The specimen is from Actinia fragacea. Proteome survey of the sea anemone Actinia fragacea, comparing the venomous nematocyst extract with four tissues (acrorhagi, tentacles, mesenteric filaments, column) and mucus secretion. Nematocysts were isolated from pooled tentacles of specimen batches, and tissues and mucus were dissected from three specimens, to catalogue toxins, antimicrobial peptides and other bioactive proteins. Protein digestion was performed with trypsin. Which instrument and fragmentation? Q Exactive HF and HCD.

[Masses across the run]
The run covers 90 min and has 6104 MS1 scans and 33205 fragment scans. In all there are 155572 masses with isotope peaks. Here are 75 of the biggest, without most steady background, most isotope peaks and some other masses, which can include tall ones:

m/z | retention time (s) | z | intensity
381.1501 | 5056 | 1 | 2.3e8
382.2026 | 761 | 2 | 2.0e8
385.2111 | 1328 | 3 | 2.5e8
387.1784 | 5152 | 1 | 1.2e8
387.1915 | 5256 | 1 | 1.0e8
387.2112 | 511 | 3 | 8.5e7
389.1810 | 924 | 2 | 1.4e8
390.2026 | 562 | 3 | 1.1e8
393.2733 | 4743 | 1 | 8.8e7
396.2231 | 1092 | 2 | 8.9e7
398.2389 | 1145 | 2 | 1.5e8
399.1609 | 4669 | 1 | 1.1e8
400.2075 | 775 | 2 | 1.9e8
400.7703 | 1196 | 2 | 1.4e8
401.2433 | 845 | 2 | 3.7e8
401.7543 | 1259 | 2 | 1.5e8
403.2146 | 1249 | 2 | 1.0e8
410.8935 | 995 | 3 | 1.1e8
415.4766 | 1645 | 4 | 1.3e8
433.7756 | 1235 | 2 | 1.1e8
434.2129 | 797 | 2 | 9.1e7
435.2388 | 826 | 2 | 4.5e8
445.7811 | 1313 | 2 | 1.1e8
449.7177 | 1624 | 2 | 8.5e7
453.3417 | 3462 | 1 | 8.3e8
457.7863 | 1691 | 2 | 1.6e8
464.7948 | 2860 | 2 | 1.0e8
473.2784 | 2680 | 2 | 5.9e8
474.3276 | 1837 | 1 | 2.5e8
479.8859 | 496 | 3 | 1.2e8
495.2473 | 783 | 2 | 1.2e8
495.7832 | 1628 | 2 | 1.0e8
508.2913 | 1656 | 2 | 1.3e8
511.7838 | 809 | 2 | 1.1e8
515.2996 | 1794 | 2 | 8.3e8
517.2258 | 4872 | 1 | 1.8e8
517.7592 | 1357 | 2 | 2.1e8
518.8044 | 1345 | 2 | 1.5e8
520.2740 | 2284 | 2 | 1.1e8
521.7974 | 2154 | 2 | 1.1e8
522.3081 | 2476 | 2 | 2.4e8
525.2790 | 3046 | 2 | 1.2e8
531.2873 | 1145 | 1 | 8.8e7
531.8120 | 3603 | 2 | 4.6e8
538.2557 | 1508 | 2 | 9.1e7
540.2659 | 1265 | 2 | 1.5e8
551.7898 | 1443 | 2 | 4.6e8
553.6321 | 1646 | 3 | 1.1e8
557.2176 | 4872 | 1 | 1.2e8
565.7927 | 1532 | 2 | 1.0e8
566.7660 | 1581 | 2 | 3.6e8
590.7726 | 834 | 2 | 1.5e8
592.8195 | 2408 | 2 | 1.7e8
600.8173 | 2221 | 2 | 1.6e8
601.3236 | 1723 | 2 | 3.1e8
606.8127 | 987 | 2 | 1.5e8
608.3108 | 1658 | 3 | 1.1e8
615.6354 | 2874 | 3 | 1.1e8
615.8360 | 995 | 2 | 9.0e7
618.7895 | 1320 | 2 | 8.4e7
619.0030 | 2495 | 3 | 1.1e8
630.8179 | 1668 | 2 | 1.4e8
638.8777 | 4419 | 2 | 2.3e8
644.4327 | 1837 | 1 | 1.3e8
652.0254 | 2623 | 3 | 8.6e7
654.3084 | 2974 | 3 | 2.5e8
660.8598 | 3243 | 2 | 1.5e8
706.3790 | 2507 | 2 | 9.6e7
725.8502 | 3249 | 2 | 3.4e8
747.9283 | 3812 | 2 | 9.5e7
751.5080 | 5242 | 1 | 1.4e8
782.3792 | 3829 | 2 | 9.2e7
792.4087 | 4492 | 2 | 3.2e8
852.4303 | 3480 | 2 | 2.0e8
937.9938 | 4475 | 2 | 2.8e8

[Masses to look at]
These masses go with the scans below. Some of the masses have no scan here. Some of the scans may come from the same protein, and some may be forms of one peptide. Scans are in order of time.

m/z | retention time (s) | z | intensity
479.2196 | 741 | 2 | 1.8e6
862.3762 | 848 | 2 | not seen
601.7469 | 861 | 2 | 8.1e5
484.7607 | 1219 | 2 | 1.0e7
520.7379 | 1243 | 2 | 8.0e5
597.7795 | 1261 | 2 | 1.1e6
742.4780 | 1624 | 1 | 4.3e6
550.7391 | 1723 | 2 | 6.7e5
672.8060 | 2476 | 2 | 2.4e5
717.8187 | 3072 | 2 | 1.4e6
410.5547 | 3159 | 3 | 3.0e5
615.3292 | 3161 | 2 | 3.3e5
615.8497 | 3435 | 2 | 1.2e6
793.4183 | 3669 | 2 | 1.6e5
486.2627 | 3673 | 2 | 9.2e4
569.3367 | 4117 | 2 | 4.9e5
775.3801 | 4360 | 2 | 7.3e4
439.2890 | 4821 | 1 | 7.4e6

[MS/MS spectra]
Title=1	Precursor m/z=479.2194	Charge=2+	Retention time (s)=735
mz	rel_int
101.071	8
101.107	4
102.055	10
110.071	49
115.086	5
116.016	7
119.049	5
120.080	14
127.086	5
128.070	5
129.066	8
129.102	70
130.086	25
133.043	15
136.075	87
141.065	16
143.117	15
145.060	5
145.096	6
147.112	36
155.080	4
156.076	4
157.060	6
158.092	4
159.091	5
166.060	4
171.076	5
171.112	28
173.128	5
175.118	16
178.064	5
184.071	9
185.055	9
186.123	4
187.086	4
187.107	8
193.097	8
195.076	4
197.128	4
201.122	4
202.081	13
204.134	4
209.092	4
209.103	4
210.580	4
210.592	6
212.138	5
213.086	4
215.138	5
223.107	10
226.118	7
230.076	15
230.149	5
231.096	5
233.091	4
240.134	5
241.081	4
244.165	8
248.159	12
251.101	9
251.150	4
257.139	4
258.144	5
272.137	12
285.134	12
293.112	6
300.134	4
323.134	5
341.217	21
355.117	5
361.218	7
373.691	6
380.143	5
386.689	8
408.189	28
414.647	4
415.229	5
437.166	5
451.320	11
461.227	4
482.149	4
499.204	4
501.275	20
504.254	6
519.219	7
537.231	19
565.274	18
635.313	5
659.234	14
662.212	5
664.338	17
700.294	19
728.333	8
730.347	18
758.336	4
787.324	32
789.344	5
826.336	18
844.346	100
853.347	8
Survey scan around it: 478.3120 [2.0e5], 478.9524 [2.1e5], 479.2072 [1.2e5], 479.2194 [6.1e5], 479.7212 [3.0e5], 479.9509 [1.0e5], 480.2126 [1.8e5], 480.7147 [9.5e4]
Assignment: IGSYEC[Carbamidomethyl]TK
Conf.: confident, 99%
Lower-ranked matches: none
From: Adhesion G protein-coupled receptor E2-like (LOC116294933, A0A6P8HTC8, Actinia tenebrosa)
Ions assigned:
mz,ion
844.35,y7+
136.08,imm(Y)
129.10,y1-H2O+
147.11,y1+
787.32,y6+
408.19,y3+
171.11,b2+
130.09,y1-NH3+
537.23,y4+
700.29,y5+
826.34,y7-H2O+
133.04,imm(C(cam))
143.12,a2+
248.16,y2+
102.06,imm(E)
519.22,y4-H2O+
258.14,b3+
230.15,a3+
240.13,b3-H2O+
380.14,internal SYE
437.17,internal GSYE
101.11,imm(K)

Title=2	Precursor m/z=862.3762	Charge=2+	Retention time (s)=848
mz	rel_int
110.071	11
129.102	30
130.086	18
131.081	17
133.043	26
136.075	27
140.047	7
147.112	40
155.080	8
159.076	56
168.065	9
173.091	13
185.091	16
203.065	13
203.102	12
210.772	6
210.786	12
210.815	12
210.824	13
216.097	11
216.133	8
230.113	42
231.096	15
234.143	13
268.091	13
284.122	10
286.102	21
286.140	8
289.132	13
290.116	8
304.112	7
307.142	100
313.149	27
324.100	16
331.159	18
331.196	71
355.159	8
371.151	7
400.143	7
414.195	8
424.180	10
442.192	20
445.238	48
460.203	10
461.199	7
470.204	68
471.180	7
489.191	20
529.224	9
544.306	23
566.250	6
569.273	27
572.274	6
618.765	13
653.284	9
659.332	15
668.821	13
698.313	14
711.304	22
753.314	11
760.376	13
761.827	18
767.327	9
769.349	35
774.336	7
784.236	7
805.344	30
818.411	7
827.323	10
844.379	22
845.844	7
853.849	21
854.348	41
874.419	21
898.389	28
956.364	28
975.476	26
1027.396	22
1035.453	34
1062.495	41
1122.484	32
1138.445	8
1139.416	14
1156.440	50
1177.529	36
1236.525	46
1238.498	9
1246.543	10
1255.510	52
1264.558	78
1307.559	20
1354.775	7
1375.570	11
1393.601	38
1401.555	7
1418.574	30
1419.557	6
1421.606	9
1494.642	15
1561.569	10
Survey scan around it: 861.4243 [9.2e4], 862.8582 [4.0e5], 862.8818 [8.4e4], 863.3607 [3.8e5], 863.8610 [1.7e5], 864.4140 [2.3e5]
Assignment: SAATESDSTNTDVNPSK
Conf.: probable, 90%
Lower-ranked matches: none
From: GrpE protein homolog (LOC116305516, A0A6P8IZZ6, Actinia tenebrosa)
Ions assigned:
mz,ion
1264.56,y12+
331.20,y3+
159.08,b2+
445.24,y4+
230.11,b3+
1062.50,y10+
147.11,y1+
1393.60,y13+
1177.53,y11+
129.10,y1-H2O+
313.15,b4-H2O+
975.48,y9+
544.31,y5+
286.10,internal DST-H2O
874.42,y8+
442.19,b5-H2O+
331.16,b4+
130.09,y1-NH3+
131.08,a2+
1494.64,y14+
659.33,y6+
234.14,y2+
760.38,y7+
1246.54,y12-H2O+
460.20,b5+
529.22,b6-H2O+
216.13,y2-H2O+
774.34,y15-H2O++
304.11,internal DST

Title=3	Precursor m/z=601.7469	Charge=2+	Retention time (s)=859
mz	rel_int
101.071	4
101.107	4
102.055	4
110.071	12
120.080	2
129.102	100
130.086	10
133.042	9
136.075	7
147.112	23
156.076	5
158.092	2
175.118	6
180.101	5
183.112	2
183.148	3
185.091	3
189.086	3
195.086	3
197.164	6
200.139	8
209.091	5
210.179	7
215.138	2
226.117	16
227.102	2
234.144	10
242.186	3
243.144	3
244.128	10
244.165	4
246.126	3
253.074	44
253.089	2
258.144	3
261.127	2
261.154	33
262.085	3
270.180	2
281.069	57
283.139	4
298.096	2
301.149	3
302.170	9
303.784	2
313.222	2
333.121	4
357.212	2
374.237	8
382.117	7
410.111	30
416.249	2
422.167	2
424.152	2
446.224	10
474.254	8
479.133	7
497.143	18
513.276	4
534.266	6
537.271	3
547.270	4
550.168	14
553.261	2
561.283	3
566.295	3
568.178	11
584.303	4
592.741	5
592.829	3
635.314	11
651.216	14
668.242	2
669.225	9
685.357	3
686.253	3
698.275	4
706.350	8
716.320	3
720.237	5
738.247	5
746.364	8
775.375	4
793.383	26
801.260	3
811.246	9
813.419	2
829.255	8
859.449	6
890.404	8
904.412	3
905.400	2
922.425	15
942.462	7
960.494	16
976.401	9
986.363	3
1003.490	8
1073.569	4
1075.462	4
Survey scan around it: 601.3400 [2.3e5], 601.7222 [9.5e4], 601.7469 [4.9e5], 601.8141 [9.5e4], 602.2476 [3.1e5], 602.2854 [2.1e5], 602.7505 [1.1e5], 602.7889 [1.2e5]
Assignment: C[Pyro-carbamidomethyl]HESATC[Carbamidomethyl]INK
Conf.: likely, 75%
Lower-ranked matches: none
From: Adhesion G protein-coupled receptor E2-like (LOC116294933, A0A6P8HTC8, Actinia tenebrosa), if the peptide is right
Ions assigned:
mz,ion
129.10,y1-H2O+
281.07,b2+
253.07,a2+
261.15,y2+
410.11,b3+
793.38,y7+
147.11,y1+
497.14,b4+
922.43,y8+
550.17,b5-H2O+
651.22,b6-H2O+
110.07,imm(H)
568.18,b5+
635.31,y5+
244.13,y2-NH3+
130.09,y1-NH3+
669.23,b6+
133.04,imm(C(cam))
811.25,b7-H2O+
829.26,b7+
706.35,y6+
374.24,y3+
382.12,a3+
479.13,b4-H2O+
534.27,y4+
592.74,p-H2O++
775.38,y7-H2O+
333.12,internal ATC[Carbamidomethyl]
102.06,imm(E)
101.11,imm(K)
904.41,y8-H2O+
243.14,y2-H2O+
801.26,a7+
262.09,internal TC[Carbamidomethyl]
357.21,y3-NH3+
905.40,y8-NH3+

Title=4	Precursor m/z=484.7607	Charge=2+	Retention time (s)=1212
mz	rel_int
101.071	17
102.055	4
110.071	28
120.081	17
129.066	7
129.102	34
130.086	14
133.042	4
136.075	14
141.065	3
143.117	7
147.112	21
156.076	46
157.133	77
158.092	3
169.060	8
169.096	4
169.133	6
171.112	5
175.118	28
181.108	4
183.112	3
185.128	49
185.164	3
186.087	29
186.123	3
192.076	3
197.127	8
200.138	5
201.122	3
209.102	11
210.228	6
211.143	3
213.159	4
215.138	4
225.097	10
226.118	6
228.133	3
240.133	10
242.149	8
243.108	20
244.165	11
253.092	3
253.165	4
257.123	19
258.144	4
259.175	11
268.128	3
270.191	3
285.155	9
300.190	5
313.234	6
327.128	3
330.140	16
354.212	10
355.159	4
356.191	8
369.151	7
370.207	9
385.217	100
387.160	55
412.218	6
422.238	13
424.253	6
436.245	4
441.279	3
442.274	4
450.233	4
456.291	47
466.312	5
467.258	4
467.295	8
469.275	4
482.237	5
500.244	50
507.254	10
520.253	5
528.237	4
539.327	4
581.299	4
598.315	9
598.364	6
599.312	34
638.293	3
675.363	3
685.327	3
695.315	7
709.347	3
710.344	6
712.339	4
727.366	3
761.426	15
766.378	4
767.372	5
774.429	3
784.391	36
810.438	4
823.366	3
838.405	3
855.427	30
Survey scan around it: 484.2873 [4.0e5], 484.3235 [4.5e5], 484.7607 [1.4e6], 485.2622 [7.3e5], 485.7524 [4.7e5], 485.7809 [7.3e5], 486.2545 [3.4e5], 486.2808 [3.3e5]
Assignment: IAGQVLGSSH
Conf.: confident, 99%
Lower-ranked matches: none
From: 40S ribosomal protein S19-like (LOC116295567, A0A6P8HV75, Actinia tenebrosa)
Ions assigned:
mz,ion
157.13,a2+
387.16,y4+
500.24,y5+
185.13,b2+
156.08,y1+
784.39,y8+
599.31,y6+
855.43,y9+
186.09,internal GQ
110.07,imm(H)
243.11,y2+
257.12,internal AGQ
101.07,imm(Q)
330.14,y3+
240.13,internal LGS-H2O
225.10,y2-H2O+
370.21,b4+
285.16,internal GQV
242.15,b3+
356.19,internal AGQV
129.07,internal AG
369.15,y4-H2O+
143.12,internal LG-CO
710.34,y7-NH3+
767.37,y8-NH3+
482.24,y5-H2O+
171.11,internal LG
200.14,internal QV-CO
258.14,internal LGS
213.16,internal VL
469.28,b5+
581.30,y6-H2O+
766.38,y8-H2O+
158.09,internal GQ-CO
228.13,internal QV
727.37,y7+
185.16,internal VL-CO
838.41,y9-NH3+
441.28,a5+

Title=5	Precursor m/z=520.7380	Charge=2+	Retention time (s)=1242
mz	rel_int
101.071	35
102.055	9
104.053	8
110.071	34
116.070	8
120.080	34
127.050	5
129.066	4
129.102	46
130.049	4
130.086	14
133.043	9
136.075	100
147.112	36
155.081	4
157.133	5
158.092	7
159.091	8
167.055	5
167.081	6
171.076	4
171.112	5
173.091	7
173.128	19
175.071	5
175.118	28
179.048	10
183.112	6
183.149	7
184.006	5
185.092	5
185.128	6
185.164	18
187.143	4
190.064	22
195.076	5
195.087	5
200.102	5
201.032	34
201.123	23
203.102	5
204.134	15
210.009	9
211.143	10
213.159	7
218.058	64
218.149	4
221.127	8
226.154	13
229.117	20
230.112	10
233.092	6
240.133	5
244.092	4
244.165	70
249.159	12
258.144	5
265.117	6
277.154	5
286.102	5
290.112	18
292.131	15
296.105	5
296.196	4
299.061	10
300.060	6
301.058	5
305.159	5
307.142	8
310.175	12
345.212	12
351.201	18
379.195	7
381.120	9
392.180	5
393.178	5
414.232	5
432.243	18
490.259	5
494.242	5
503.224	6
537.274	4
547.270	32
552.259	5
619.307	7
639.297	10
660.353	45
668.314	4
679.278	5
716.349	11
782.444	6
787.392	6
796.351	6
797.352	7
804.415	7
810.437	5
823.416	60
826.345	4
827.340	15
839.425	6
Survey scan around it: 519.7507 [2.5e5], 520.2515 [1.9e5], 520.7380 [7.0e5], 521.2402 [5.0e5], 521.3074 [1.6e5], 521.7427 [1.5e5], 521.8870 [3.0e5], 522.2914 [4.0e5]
Assignment: GC[Carbamidomethyl]YLDSTPK
Conf.: confident, 99%
Lower-ranked matches: none
From: Uncharacterized protein LOC116302554 (LOC116302554, A0A6P8IME2, Actinia tenebrosa)
Ions assigned:
mz,ion
136.08,imm(Y)
244.17,y2+
218.06,b2+
823.42,y7+
129.10,y1-H2O+
660.35,y6+
147.11,y1+
547.27,y5+
190.06,a2+
432.24,y4+
130.09,y1-NH3+
226.15,y2-H2O+
345.21,y3+
133.04,imm(C(cam))
381.12,b3+
392.18,internal YLD
414.23,y4-H2O+

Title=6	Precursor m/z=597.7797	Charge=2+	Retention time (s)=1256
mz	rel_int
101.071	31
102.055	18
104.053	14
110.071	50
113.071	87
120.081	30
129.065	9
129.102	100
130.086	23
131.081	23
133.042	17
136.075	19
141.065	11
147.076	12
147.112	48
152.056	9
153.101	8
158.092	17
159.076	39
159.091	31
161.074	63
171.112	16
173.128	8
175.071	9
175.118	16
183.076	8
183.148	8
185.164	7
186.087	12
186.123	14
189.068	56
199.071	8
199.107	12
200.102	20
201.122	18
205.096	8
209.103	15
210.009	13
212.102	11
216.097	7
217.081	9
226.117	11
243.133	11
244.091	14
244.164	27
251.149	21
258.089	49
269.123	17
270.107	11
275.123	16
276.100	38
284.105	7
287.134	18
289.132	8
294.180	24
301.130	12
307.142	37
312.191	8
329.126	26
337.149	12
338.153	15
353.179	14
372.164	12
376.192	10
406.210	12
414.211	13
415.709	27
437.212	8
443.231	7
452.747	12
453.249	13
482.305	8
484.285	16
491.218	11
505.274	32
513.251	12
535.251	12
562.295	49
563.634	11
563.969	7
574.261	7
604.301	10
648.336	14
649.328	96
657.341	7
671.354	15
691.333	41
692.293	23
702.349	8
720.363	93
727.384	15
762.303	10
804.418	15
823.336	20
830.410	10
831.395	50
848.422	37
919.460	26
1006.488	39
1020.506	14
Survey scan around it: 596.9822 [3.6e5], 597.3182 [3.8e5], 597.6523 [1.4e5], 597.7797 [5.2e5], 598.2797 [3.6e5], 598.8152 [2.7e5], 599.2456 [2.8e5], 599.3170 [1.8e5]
Assignment: GMSAQASGPNFK
Conf.: confident, 99%
Lower-ranked matches: none
From: Alanine--tRNA ligase (LOC116300691, A0A6P8IFK1, Actinia tenebrosa)
Ions assigned:
mz,ion
129.10,y1-H2O+
649.33,y6+
720.36,y7+
161.07,a2+
189.07,b2+
831.40,y8-NH3+
562.30,y5+
258.09,b3-H2O+
147.11,y1+
1006.49,y10+
276.10,b3+
848.42,y8+
505.27,y4+
101.07,imm(Q)
120.08,imm(F)
415.71,y8-H2O++
329.13,b4-H2O+
919.46,y9+
294.18,y2+
130.09,y1-NH3+
287.13,internal SAQ
269.12,internal GPN
104.05,imm(M)
830.41,y8-H2O+
702.35,y7-H2O+
216.10,internal ASG

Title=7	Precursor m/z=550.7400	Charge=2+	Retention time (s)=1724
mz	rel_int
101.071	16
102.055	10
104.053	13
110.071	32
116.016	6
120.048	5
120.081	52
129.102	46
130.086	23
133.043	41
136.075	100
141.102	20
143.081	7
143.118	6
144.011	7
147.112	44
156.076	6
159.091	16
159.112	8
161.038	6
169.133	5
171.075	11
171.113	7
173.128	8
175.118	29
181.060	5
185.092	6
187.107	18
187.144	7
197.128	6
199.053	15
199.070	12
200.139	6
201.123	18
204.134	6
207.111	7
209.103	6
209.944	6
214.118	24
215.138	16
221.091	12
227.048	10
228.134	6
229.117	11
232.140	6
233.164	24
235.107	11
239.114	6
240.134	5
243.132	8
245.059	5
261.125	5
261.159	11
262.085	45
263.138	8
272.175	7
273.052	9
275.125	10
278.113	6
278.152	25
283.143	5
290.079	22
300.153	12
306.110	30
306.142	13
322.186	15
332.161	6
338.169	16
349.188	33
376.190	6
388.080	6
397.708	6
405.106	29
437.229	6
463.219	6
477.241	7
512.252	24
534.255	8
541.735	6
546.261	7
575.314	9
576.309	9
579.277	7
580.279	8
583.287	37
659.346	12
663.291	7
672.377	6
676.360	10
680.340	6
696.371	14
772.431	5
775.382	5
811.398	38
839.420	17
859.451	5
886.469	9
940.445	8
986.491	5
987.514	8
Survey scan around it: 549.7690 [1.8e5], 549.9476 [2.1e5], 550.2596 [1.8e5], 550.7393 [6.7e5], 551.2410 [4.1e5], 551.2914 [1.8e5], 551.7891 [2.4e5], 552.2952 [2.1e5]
Assignment: C[Carbamidomethyl]EDIAYAMK
Conf.: confident, 99%
Lower-ranked matches: none
From: Adhesion G protein-coupled receptor E2-like (LOC116294933, A0A6P8HTC8, Actinia tenebrosa)
Ions assigned:
mz,ion
136.08,imm(Y)
129.10,y1-H2O+
262.09,a2+
147.11,y1+
133.04,a1+
811.40,y7+
583.29,y5+
349.19,y3+
405.11,b3+
278.15,y2+
512.25,y4+
130.09,y1-NH3+
290.08,b2+
696.37,y6+
306.14,internal AYA
104.05,imm(M)
300.15,internal DIA
102.06,imm(E)
940.45,y8+
541.74,p-H2O++
463.22,internal DIAY
332.16,y3-NH3+
261.13,y2-NH3+

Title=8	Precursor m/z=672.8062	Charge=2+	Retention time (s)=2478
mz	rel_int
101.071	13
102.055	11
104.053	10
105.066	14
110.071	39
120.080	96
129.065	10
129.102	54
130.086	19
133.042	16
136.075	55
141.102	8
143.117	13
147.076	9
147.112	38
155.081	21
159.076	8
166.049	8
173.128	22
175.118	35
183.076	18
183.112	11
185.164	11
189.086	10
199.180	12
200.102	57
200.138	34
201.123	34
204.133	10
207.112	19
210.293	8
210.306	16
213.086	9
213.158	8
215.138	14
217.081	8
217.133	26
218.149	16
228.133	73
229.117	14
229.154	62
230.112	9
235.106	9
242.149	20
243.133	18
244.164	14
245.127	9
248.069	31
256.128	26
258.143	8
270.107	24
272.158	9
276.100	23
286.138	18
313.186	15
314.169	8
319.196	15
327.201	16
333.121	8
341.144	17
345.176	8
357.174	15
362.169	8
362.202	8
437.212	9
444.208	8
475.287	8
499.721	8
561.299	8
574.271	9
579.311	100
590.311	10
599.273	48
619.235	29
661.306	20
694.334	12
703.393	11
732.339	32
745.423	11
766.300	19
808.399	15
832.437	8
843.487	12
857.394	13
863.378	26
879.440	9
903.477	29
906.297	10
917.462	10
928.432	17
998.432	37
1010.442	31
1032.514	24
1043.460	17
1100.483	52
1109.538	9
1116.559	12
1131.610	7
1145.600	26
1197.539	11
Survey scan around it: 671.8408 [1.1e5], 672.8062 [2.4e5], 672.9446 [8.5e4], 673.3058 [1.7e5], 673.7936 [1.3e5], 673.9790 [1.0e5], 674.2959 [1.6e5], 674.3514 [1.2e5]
Assignment: FPGDAYDPYTAK
Conf.: confident, 99%
Lower-ranked matches: none
From: beta-N-acetylhexosaminidase (LOC116300345, A0A6P8IAC6, Actinia tenebrosa)
Ions assigned:
mz,ion
579.31,y5+
120.08,imm(F)
136.08,imm(Y)
129.10,y1-H2O+
1100.48,y10+
599.27,y11++
147.11,y1+
200.14,y2-H2O+
201.12,y2-NH3+
619.24,internal PGDAYD
217.13,a2+
270.11,internal PGD
766.30,b7+
130.09,y1-NH3+
928.43,y8+
1043.46,y9+
341.14,internal PGDA
218.15,y2+
319.20,y3+
857.39,y7+
694.33,y6+
1197.54,y11+
245.13,b2+
561.30,y5-H2O+
362.17,internal PYT

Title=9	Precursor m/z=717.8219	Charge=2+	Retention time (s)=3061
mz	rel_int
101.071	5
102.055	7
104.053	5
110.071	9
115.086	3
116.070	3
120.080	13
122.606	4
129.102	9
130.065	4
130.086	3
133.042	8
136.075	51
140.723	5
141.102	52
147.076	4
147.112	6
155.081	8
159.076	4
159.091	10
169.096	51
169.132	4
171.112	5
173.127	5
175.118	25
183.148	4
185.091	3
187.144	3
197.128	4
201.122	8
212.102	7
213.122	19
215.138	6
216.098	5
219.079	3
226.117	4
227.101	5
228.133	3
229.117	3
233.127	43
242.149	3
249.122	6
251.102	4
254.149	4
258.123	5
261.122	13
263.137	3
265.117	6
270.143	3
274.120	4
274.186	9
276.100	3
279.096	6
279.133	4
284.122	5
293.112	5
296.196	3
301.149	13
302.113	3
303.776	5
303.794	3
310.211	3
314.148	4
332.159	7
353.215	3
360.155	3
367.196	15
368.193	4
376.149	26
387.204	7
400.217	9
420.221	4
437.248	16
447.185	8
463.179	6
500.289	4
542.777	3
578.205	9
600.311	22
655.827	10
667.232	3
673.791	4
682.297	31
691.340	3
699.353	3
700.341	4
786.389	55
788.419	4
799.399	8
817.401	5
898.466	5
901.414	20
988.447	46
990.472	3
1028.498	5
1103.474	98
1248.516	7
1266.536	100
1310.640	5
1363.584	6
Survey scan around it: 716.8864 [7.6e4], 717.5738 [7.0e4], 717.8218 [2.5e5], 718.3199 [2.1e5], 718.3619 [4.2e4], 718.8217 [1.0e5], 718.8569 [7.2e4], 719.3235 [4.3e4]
Assignment: APYDSDWYYVR
Conf.: confident, 99%
Lower-ranked matches: none
From: 40S ribosomal protein S19-like (LOC116295567, A0A6P8HV75, Actinia tenebrosa)
Ions assigned:
mz,ion
1266.54,y9+
1103.47,y8+
786.39,y5+
141.10,a2+
169.10,b2+
136.08,imm(Y)
988.45,y7+
233.13,internal PY-CO
682.30,y10++
376.15,internal PYD
175.12,y1+
600.31,y4+
901.41,y6+
437.25,y3+
261.12,internal PY
159.09,imm(W)
274.19,y2+
578.21,internal PYDSD
447.19,b4+
332.16,b3+
1248.52,y9-H2O+
463.18,internal PYDS
1363.58,y10+
279.10,internal YD
673.79,y10-NH3++
314.15,b3-H2O+
420.22,y3-NH3+
251.10,internal YD-CO
302.11,internal DW
263.14,internal YV

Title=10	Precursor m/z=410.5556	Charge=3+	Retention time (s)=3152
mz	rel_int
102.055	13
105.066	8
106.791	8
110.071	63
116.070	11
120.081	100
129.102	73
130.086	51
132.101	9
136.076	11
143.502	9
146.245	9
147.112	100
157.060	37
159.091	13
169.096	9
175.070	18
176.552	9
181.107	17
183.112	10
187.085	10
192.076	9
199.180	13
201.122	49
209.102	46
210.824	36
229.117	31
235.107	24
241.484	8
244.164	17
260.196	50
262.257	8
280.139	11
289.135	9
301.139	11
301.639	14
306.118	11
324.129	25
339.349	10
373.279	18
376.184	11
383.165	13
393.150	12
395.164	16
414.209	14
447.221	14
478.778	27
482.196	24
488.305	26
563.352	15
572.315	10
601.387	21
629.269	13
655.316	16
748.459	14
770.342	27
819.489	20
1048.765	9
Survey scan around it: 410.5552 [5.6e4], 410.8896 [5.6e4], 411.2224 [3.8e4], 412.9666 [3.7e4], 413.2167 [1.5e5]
Assignment: SDAHAFLDILK
Conf.: confident, 99%
Lower-ranked matches: none
From: Centromere protein F-like (LOC116296162, A0A6P8HXC6, Actinia tenebrosa)
Ions assigned:
mz,ion
120.08,imm(F)
147.11,y1+
129.10,y1-H2O+
110.07,imm(H)
130.09,y1-NH3+
260.20,y2+
201.12,internal LD-CO
209.10,internal AH
229.12,internal LD
478.78,y8++
488.31,y4+
324.13,internal DAH
482.20,b5+
601.39,y5+
819.49,y7+
175.07,a2+
373.28,y3+
181.11,internal AH-CO
395.16,internal DAHA
748.46,y6+
447.22,internal AFLD
629.27,b6+
393.15,b4-H2O+
376.18,internal FLD
280.14,internal AHA

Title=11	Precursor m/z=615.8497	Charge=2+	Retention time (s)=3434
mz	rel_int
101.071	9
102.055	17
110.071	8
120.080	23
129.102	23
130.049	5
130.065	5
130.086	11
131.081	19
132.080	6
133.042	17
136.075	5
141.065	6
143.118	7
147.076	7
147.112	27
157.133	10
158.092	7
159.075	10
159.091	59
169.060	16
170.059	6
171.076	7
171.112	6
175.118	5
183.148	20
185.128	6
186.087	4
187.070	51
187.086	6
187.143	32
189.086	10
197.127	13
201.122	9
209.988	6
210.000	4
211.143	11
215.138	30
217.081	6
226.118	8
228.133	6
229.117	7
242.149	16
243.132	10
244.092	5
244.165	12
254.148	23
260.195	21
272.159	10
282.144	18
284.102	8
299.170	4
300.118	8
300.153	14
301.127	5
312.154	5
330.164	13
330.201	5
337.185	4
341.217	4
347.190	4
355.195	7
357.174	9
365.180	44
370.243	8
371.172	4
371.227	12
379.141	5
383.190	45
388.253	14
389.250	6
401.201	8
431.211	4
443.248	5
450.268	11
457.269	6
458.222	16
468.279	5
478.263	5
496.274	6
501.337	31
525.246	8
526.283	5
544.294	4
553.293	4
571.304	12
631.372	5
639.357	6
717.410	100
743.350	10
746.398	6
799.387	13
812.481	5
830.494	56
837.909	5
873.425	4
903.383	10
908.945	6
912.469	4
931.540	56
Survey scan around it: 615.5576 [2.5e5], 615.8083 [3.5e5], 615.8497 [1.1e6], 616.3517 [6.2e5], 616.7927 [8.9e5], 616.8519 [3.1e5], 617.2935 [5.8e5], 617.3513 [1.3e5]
Assignment: EGLTLTDLQLK
Conf.: confident, 99%
Lower-ranked matches: none
From: GrpE protein homolog (LOC116305516, A0A6P8IZZ6, Actinia tenebrosa)
Ions assigned:
mz,ion
717.41,y6+
931.54,y8+
830.49,y7+
187.07,b2+
383.19,b4-H2O+
187.14,internal LT-CO
501.34,y4+
215.14,internal LT
147.11,y1+
129.10,y1-H2O+
260.20,y2+
282.14,b3-H2O+
102.06,a1+
169.06,b2-H2O+
242.15,internal LQ
458.22,internal TDLQ
300.15,b3+
388.25,y3+
197.13,internal LT-H2O
330.16,internal LTD
371.23,y3-NH3+
130.09,y1-NH3+
159.08,a2+
272.16,a3+
189.09,internal TD-CO
357.17,internal DLQ
101.07,imm(Q)
201.12,internal DL-CO
370.24,y3-H2O+
401.20,b4+
143.12,internal GL-CO
229.12,internal DL
171.11,internal GL
496.27,b5-H2O+
457.27,y8-H2O++
217.08,internal TD
312.15,internal LTD-H2O
812.48,y7-H2O+
443.25,internal LTDL
431.21,internal TLTD

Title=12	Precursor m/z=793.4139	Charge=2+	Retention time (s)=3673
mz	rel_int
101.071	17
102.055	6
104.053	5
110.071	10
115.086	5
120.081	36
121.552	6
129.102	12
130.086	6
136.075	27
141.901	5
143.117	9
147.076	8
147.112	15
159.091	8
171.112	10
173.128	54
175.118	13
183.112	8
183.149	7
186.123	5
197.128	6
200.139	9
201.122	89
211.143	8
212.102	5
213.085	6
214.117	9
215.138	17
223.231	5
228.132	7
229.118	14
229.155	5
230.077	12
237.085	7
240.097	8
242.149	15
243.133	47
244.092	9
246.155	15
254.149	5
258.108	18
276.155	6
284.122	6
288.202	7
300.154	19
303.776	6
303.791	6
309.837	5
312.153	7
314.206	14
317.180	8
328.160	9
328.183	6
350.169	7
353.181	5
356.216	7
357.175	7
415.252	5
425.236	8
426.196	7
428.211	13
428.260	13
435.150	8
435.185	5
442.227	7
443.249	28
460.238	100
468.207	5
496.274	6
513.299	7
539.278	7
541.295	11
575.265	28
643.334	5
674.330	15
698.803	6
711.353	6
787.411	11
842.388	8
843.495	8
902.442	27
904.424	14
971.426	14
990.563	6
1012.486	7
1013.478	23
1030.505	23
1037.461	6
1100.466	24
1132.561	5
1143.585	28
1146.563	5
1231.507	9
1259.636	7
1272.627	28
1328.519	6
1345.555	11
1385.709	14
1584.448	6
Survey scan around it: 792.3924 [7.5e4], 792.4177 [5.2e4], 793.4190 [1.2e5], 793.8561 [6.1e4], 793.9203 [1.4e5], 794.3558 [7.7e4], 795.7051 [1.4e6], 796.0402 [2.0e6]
Assignment: TVIEIQDLVDPSEK
Conf.: confident, 99%
Lower-ranked matches: none
From: Hypoxia up-regulated protein 1 (LOC116287920, A0A6P8H4W9, Actinia tenebrosa)
Ions assigned:
mz,ion
460.24,y4+
201.12,b2+
173.13,a2+
243.13,internal IE
575.27,y5+
1272.63,y11+
1143.59,y10+
443.25,b4+
902.44,y8+
1030.51,y9+
1013.48,y9-NH3+
215.14,internal IE-CO
101.07,imm(Q)
674.33,y6+
242.15,internal IQ
147.11,y1+
229.12,internal DL
1385.71,y12+
314.21,b3+
129.10,y1-H2O+
787.41,y7+
244.09,internal QD
183.11,b2-H2O+
425.24,b4-H2O+
356.22,internal IEI
442.23,y4-H2O+
357.18,internal IQD
1012.49,y9-H2O+
312.15,internal VDP
102.06,imm(E)
130.09,y1-NH3+
213.09,internal DP
328.18,internal DLV
276.16,y2+
415.25,a4+

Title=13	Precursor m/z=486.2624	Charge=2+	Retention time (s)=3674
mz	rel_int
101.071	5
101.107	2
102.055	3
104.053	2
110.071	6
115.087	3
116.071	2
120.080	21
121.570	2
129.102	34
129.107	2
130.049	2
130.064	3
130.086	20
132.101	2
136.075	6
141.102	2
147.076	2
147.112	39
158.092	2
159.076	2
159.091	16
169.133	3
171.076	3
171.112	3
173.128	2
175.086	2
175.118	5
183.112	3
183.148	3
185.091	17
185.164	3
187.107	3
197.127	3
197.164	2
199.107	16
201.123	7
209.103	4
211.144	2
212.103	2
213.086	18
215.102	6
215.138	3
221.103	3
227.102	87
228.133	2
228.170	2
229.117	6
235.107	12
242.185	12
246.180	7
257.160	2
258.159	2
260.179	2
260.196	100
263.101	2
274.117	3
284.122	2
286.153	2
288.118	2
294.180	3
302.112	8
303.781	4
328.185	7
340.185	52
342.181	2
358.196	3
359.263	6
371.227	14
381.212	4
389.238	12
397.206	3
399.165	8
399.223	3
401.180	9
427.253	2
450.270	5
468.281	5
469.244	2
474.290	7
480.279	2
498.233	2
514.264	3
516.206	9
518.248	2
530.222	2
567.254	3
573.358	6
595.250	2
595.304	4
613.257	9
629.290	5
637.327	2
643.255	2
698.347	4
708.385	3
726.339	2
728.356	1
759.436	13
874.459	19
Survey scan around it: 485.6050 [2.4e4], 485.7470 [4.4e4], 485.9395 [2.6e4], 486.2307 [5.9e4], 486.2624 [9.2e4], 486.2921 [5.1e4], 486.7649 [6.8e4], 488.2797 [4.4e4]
Assignment: PDWVDLVK
Conf.: confident, 99%
Lower-ranked matches: none
From: 40S ribosomal protein S19-like (LOC116295567, A0A6P8HV75, Actinia tenebrosa)
Ions assigned:
mz,ion
147.11,y1+
129.10,y1-H2O+
130.09,y1-NH3+
874.46,y7+
213.09,b2+
185.09,a2+
159.09,imm(W)
759.44,y6+
516.21,internal DWVD
401.18,internal DWV
613.26,b5+
399.17,b3+
328.19,internal VDL
474.29,y4+
246.18,y2+
573.36,y5+
359.26,y3+
698.35,a6+
514.26,internal WVDL
726.34,b6+
595.25,b5-H2O+
427.25,internal VDLV
498.23,b4+
101.11,imm(K)
228.17,y2-H2O+

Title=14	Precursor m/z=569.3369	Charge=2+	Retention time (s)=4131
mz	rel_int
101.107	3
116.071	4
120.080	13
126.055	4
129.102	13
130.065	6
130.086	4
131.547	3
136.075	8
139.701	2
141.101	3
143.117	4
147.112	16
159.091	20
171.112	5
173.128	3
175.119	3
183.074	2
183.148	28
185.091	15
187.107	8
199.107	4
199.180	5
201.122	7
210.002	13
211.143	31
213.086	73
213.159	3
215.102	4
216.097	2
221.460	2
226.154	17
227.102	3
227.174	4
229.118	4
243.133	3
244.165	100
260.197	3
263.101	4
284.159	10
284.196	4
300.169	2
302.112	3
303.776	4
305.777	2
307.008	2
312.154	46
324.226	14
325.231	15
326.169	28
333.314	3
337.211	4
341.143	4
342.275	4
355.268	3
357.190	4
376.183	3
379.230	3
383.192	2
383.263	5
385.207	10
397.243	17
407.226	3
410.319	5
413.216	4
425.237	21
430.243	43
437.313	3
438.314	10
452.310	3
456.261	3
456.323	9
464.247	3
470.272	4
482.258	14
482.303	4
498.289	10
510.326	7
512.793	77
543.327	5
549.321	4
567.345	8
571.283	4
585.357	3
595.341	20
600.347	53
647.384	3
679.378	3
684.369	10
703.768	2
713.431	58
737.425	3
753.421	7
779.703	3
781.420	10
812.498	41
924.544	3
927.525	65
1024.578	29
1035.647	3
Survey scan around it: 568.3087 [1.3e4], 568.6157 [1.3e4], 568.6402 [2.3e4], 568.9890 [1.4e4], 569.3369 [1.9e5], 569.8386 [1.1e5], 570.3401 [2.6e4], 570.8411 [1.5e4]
Assignment: LPDVLGIWPK
Conf.: confident, 99%
Lower-ranked matches: none
From: Uncharacterized protein LOC116302554 (LOC116302554, A0A6P8IME2, Actinia tenebrosa)
Ions assigned:
mz,ion
244.17,y2+
512.79,y9++
213.09,internal PD
927.53,y8+
713.43,y6+
600.35,y5+
312.15,internal PDV
430.24,y3+
812.50,y7+
211.14,b2+
1024.58,y9+
326.17,b3+
183.15,a2+
425.24,b4+
595.34,b6+
159.09,imm(W)
226.15,y2-H2O+
397.24,a4+
147.11,y1+
185.09,internal PD-CO
482.26,internal PDVLG
129.10,y1-H2O+
385.21,internal DVLG
187.11,internal DV-CO
567.35,a6+
543.33,y4+
171.11,internal LG
383.26,internal VLGI
470.27,internal LGIW
413.22,y3-NH3+
130.09,y1-NH3+
284.20,internal LGI
357.19,internal GIW
143.12,internal LG-CO
215.10,internal DV
407.23,b4-H2O+
213.16,internal VL
101.11,imm(K)
300.17,internal IW

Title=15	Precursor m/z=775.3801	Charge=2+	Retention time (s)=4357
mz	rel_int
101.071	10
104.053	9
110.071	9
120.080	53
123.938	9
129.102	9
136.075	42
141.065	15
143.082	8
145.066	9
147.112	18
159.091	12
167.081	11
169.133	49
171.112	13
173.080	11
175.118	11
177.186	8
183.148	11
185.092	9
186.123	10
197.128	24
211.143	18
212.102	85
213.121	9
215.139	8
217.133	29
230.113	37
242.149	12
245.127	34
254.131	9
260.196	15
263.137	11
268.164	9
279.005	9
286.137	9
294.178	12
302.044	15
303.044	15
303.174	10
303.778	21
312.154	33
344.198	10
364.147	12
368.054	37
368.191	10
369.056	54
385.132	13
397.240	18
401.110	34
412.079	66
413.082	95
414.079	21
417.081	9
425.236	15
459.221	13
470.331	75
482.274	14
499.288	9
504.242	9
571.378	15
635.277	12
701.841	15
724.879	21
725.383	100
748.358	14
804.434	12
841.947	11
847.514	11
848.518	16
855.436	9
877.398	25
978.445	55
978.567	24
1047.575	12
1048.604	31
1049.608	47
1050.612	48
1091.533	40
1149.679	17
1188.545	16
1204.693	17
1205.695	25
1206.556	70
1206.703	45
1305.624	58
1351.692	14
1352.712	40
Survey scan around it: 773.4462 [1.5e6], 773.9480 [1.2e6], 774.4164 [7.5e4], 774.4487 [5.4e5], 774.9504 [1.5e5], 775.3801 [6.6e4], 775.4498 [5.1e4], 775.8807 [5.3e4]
Assignment: FPVDLTELMAEER
Conf.: confident, 99%
Lower-ranked matches: none
From: Alanine--tRNA ligase (LOC116300691, A0A6P8IFK1, Actinia tenebrosa)
Ions assigned:
mz,ion
1206.56,y10+
1305.62,y11+
978.45,y8+
120.08,imm(F)
1091.53,y9+
245.13,b2+
312.15,internal PVD
217.13,a2+
877.40,y7+
1188.55,y10-H2O+
425.24,internal PVDL
701.84,y12++
748.36,y6+
459.22,b4+
635.28,y5+
175.12,y1+
344.20,b3+
104.05,imm(M)
504.24,y4+

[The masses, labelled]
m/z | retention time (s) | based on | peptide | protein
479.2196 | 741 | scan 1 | IGSYEC[Carbamidomethyl]TK | Adhesion G protein-coupled receptor E2-like (A0A6P8HTC8)
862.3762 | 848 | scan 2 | SAATESDSTNTDVNPSK | GrpE protein homolog (A0A6P8IZZ6)
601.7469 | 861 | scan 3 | C[Pyro-carbamidomethyl]HESATC[Carbamidomethyl]INK (uncertain) | Adhesion G protein-coupled receptor E2-like (A0A6P8HTC8), if the peptide is right
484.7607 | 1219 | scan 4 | IAGQVLGSSH | 40S ribosomal protein S19-like (A0A6P8HV75)
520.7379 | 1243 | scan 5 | GC[Carbamidomethyl]YLDSTPK | Uncharacterized protein LOC116302554 (A0A6P8IME2)
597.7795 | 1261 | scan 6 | GMSAQASGPNFK | Alanine--tRNA ligase (A0A6P8IFK1)
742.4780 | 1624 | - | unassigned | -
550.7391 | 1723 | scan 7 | C[Carbamidomethyl]EDIAYAMK | Adhesion G protein-coupled receptor E2-like (A0A6P8HTC8)
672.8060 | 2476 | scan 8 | FPGDAYDPYTAK | beta-N-acetylhexosaminidase (A0A6P8IAC6)
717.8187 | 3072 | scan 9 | APYDSDWYYVR | 40S ribosomal protein S19-like (A0A6P8HV75)
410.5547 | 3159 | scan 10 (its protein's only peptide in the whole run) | SDAHAFLDILK | Centromere protein F-like (A0A6P8HXC6) (rests on one peptide)
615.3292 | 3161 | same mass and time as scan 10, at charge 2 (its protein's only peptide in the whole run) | SDAHAFLDILK | Centromere protein F-like (A0A6P8HXC6) (rests on one peptide)
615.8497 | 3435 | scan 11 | EGLTLTDLQLK | GrpE protein homolog (A0A6P8IZZ6)
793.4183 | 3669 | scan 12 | TVIEIQDLVDPSEK | Hypoxia up-regulated protein 1 (A0A6P8H4W9)
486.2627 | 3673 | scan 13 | PDWVDLVK | 40S ribosomal protein S19-like (A0A6P8HV75)
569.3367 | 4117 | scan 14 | LPDVLGIWPK | Uncharacterized protein LOC116302554 (A0A6P8IME2)
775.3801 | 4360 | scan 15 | FPVDLTELMAEER | Alanine--tRNA ligase (A0A6P8IFK1)
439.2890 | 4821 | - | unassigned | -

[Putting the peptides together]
- Scans 1 and 7: 2 peptides of Adhesion G protein-coupled receptor E2-like (LOC116294933, A0A6P8HTC8, Actinia tenebrosa). These scans cover residues 34-42 and 137-144 of its 253 residues. Scan 3 may belong here too.
- Scans 2 and 11: 2 peptides of GrpE protein homolog (LOC116305516, A0A6P8IZZ6, Actinia tenebrosa). These scans cover residues 40-56 and 154-164 of its 230 residues.
- Scans 4, 9 and 13: 3 peptides of 40S ribosomal protein S19-like (LOC116295567, A0A6P8HV75, Actinia tenebrosa). These scans cover residues 32-39, 47-57 and 135-144 of its 144 residues.
- Scans 5 and 14: 2 peptides of Uncharacterized protein LOC116302554 (LOC116302554, A0A6P8IME2, Actinia tenebrosa). These scans cover residues 295-303 and 484-493 of its 645 residues.
- Scans 6 and 15: 2 peptides of Alanine--tRNA ligase (LOC116300691, A0A6P8IFK1, Actinia tenebrosa). These scans cover residues 450-462 and 966-977 of its 996 residues.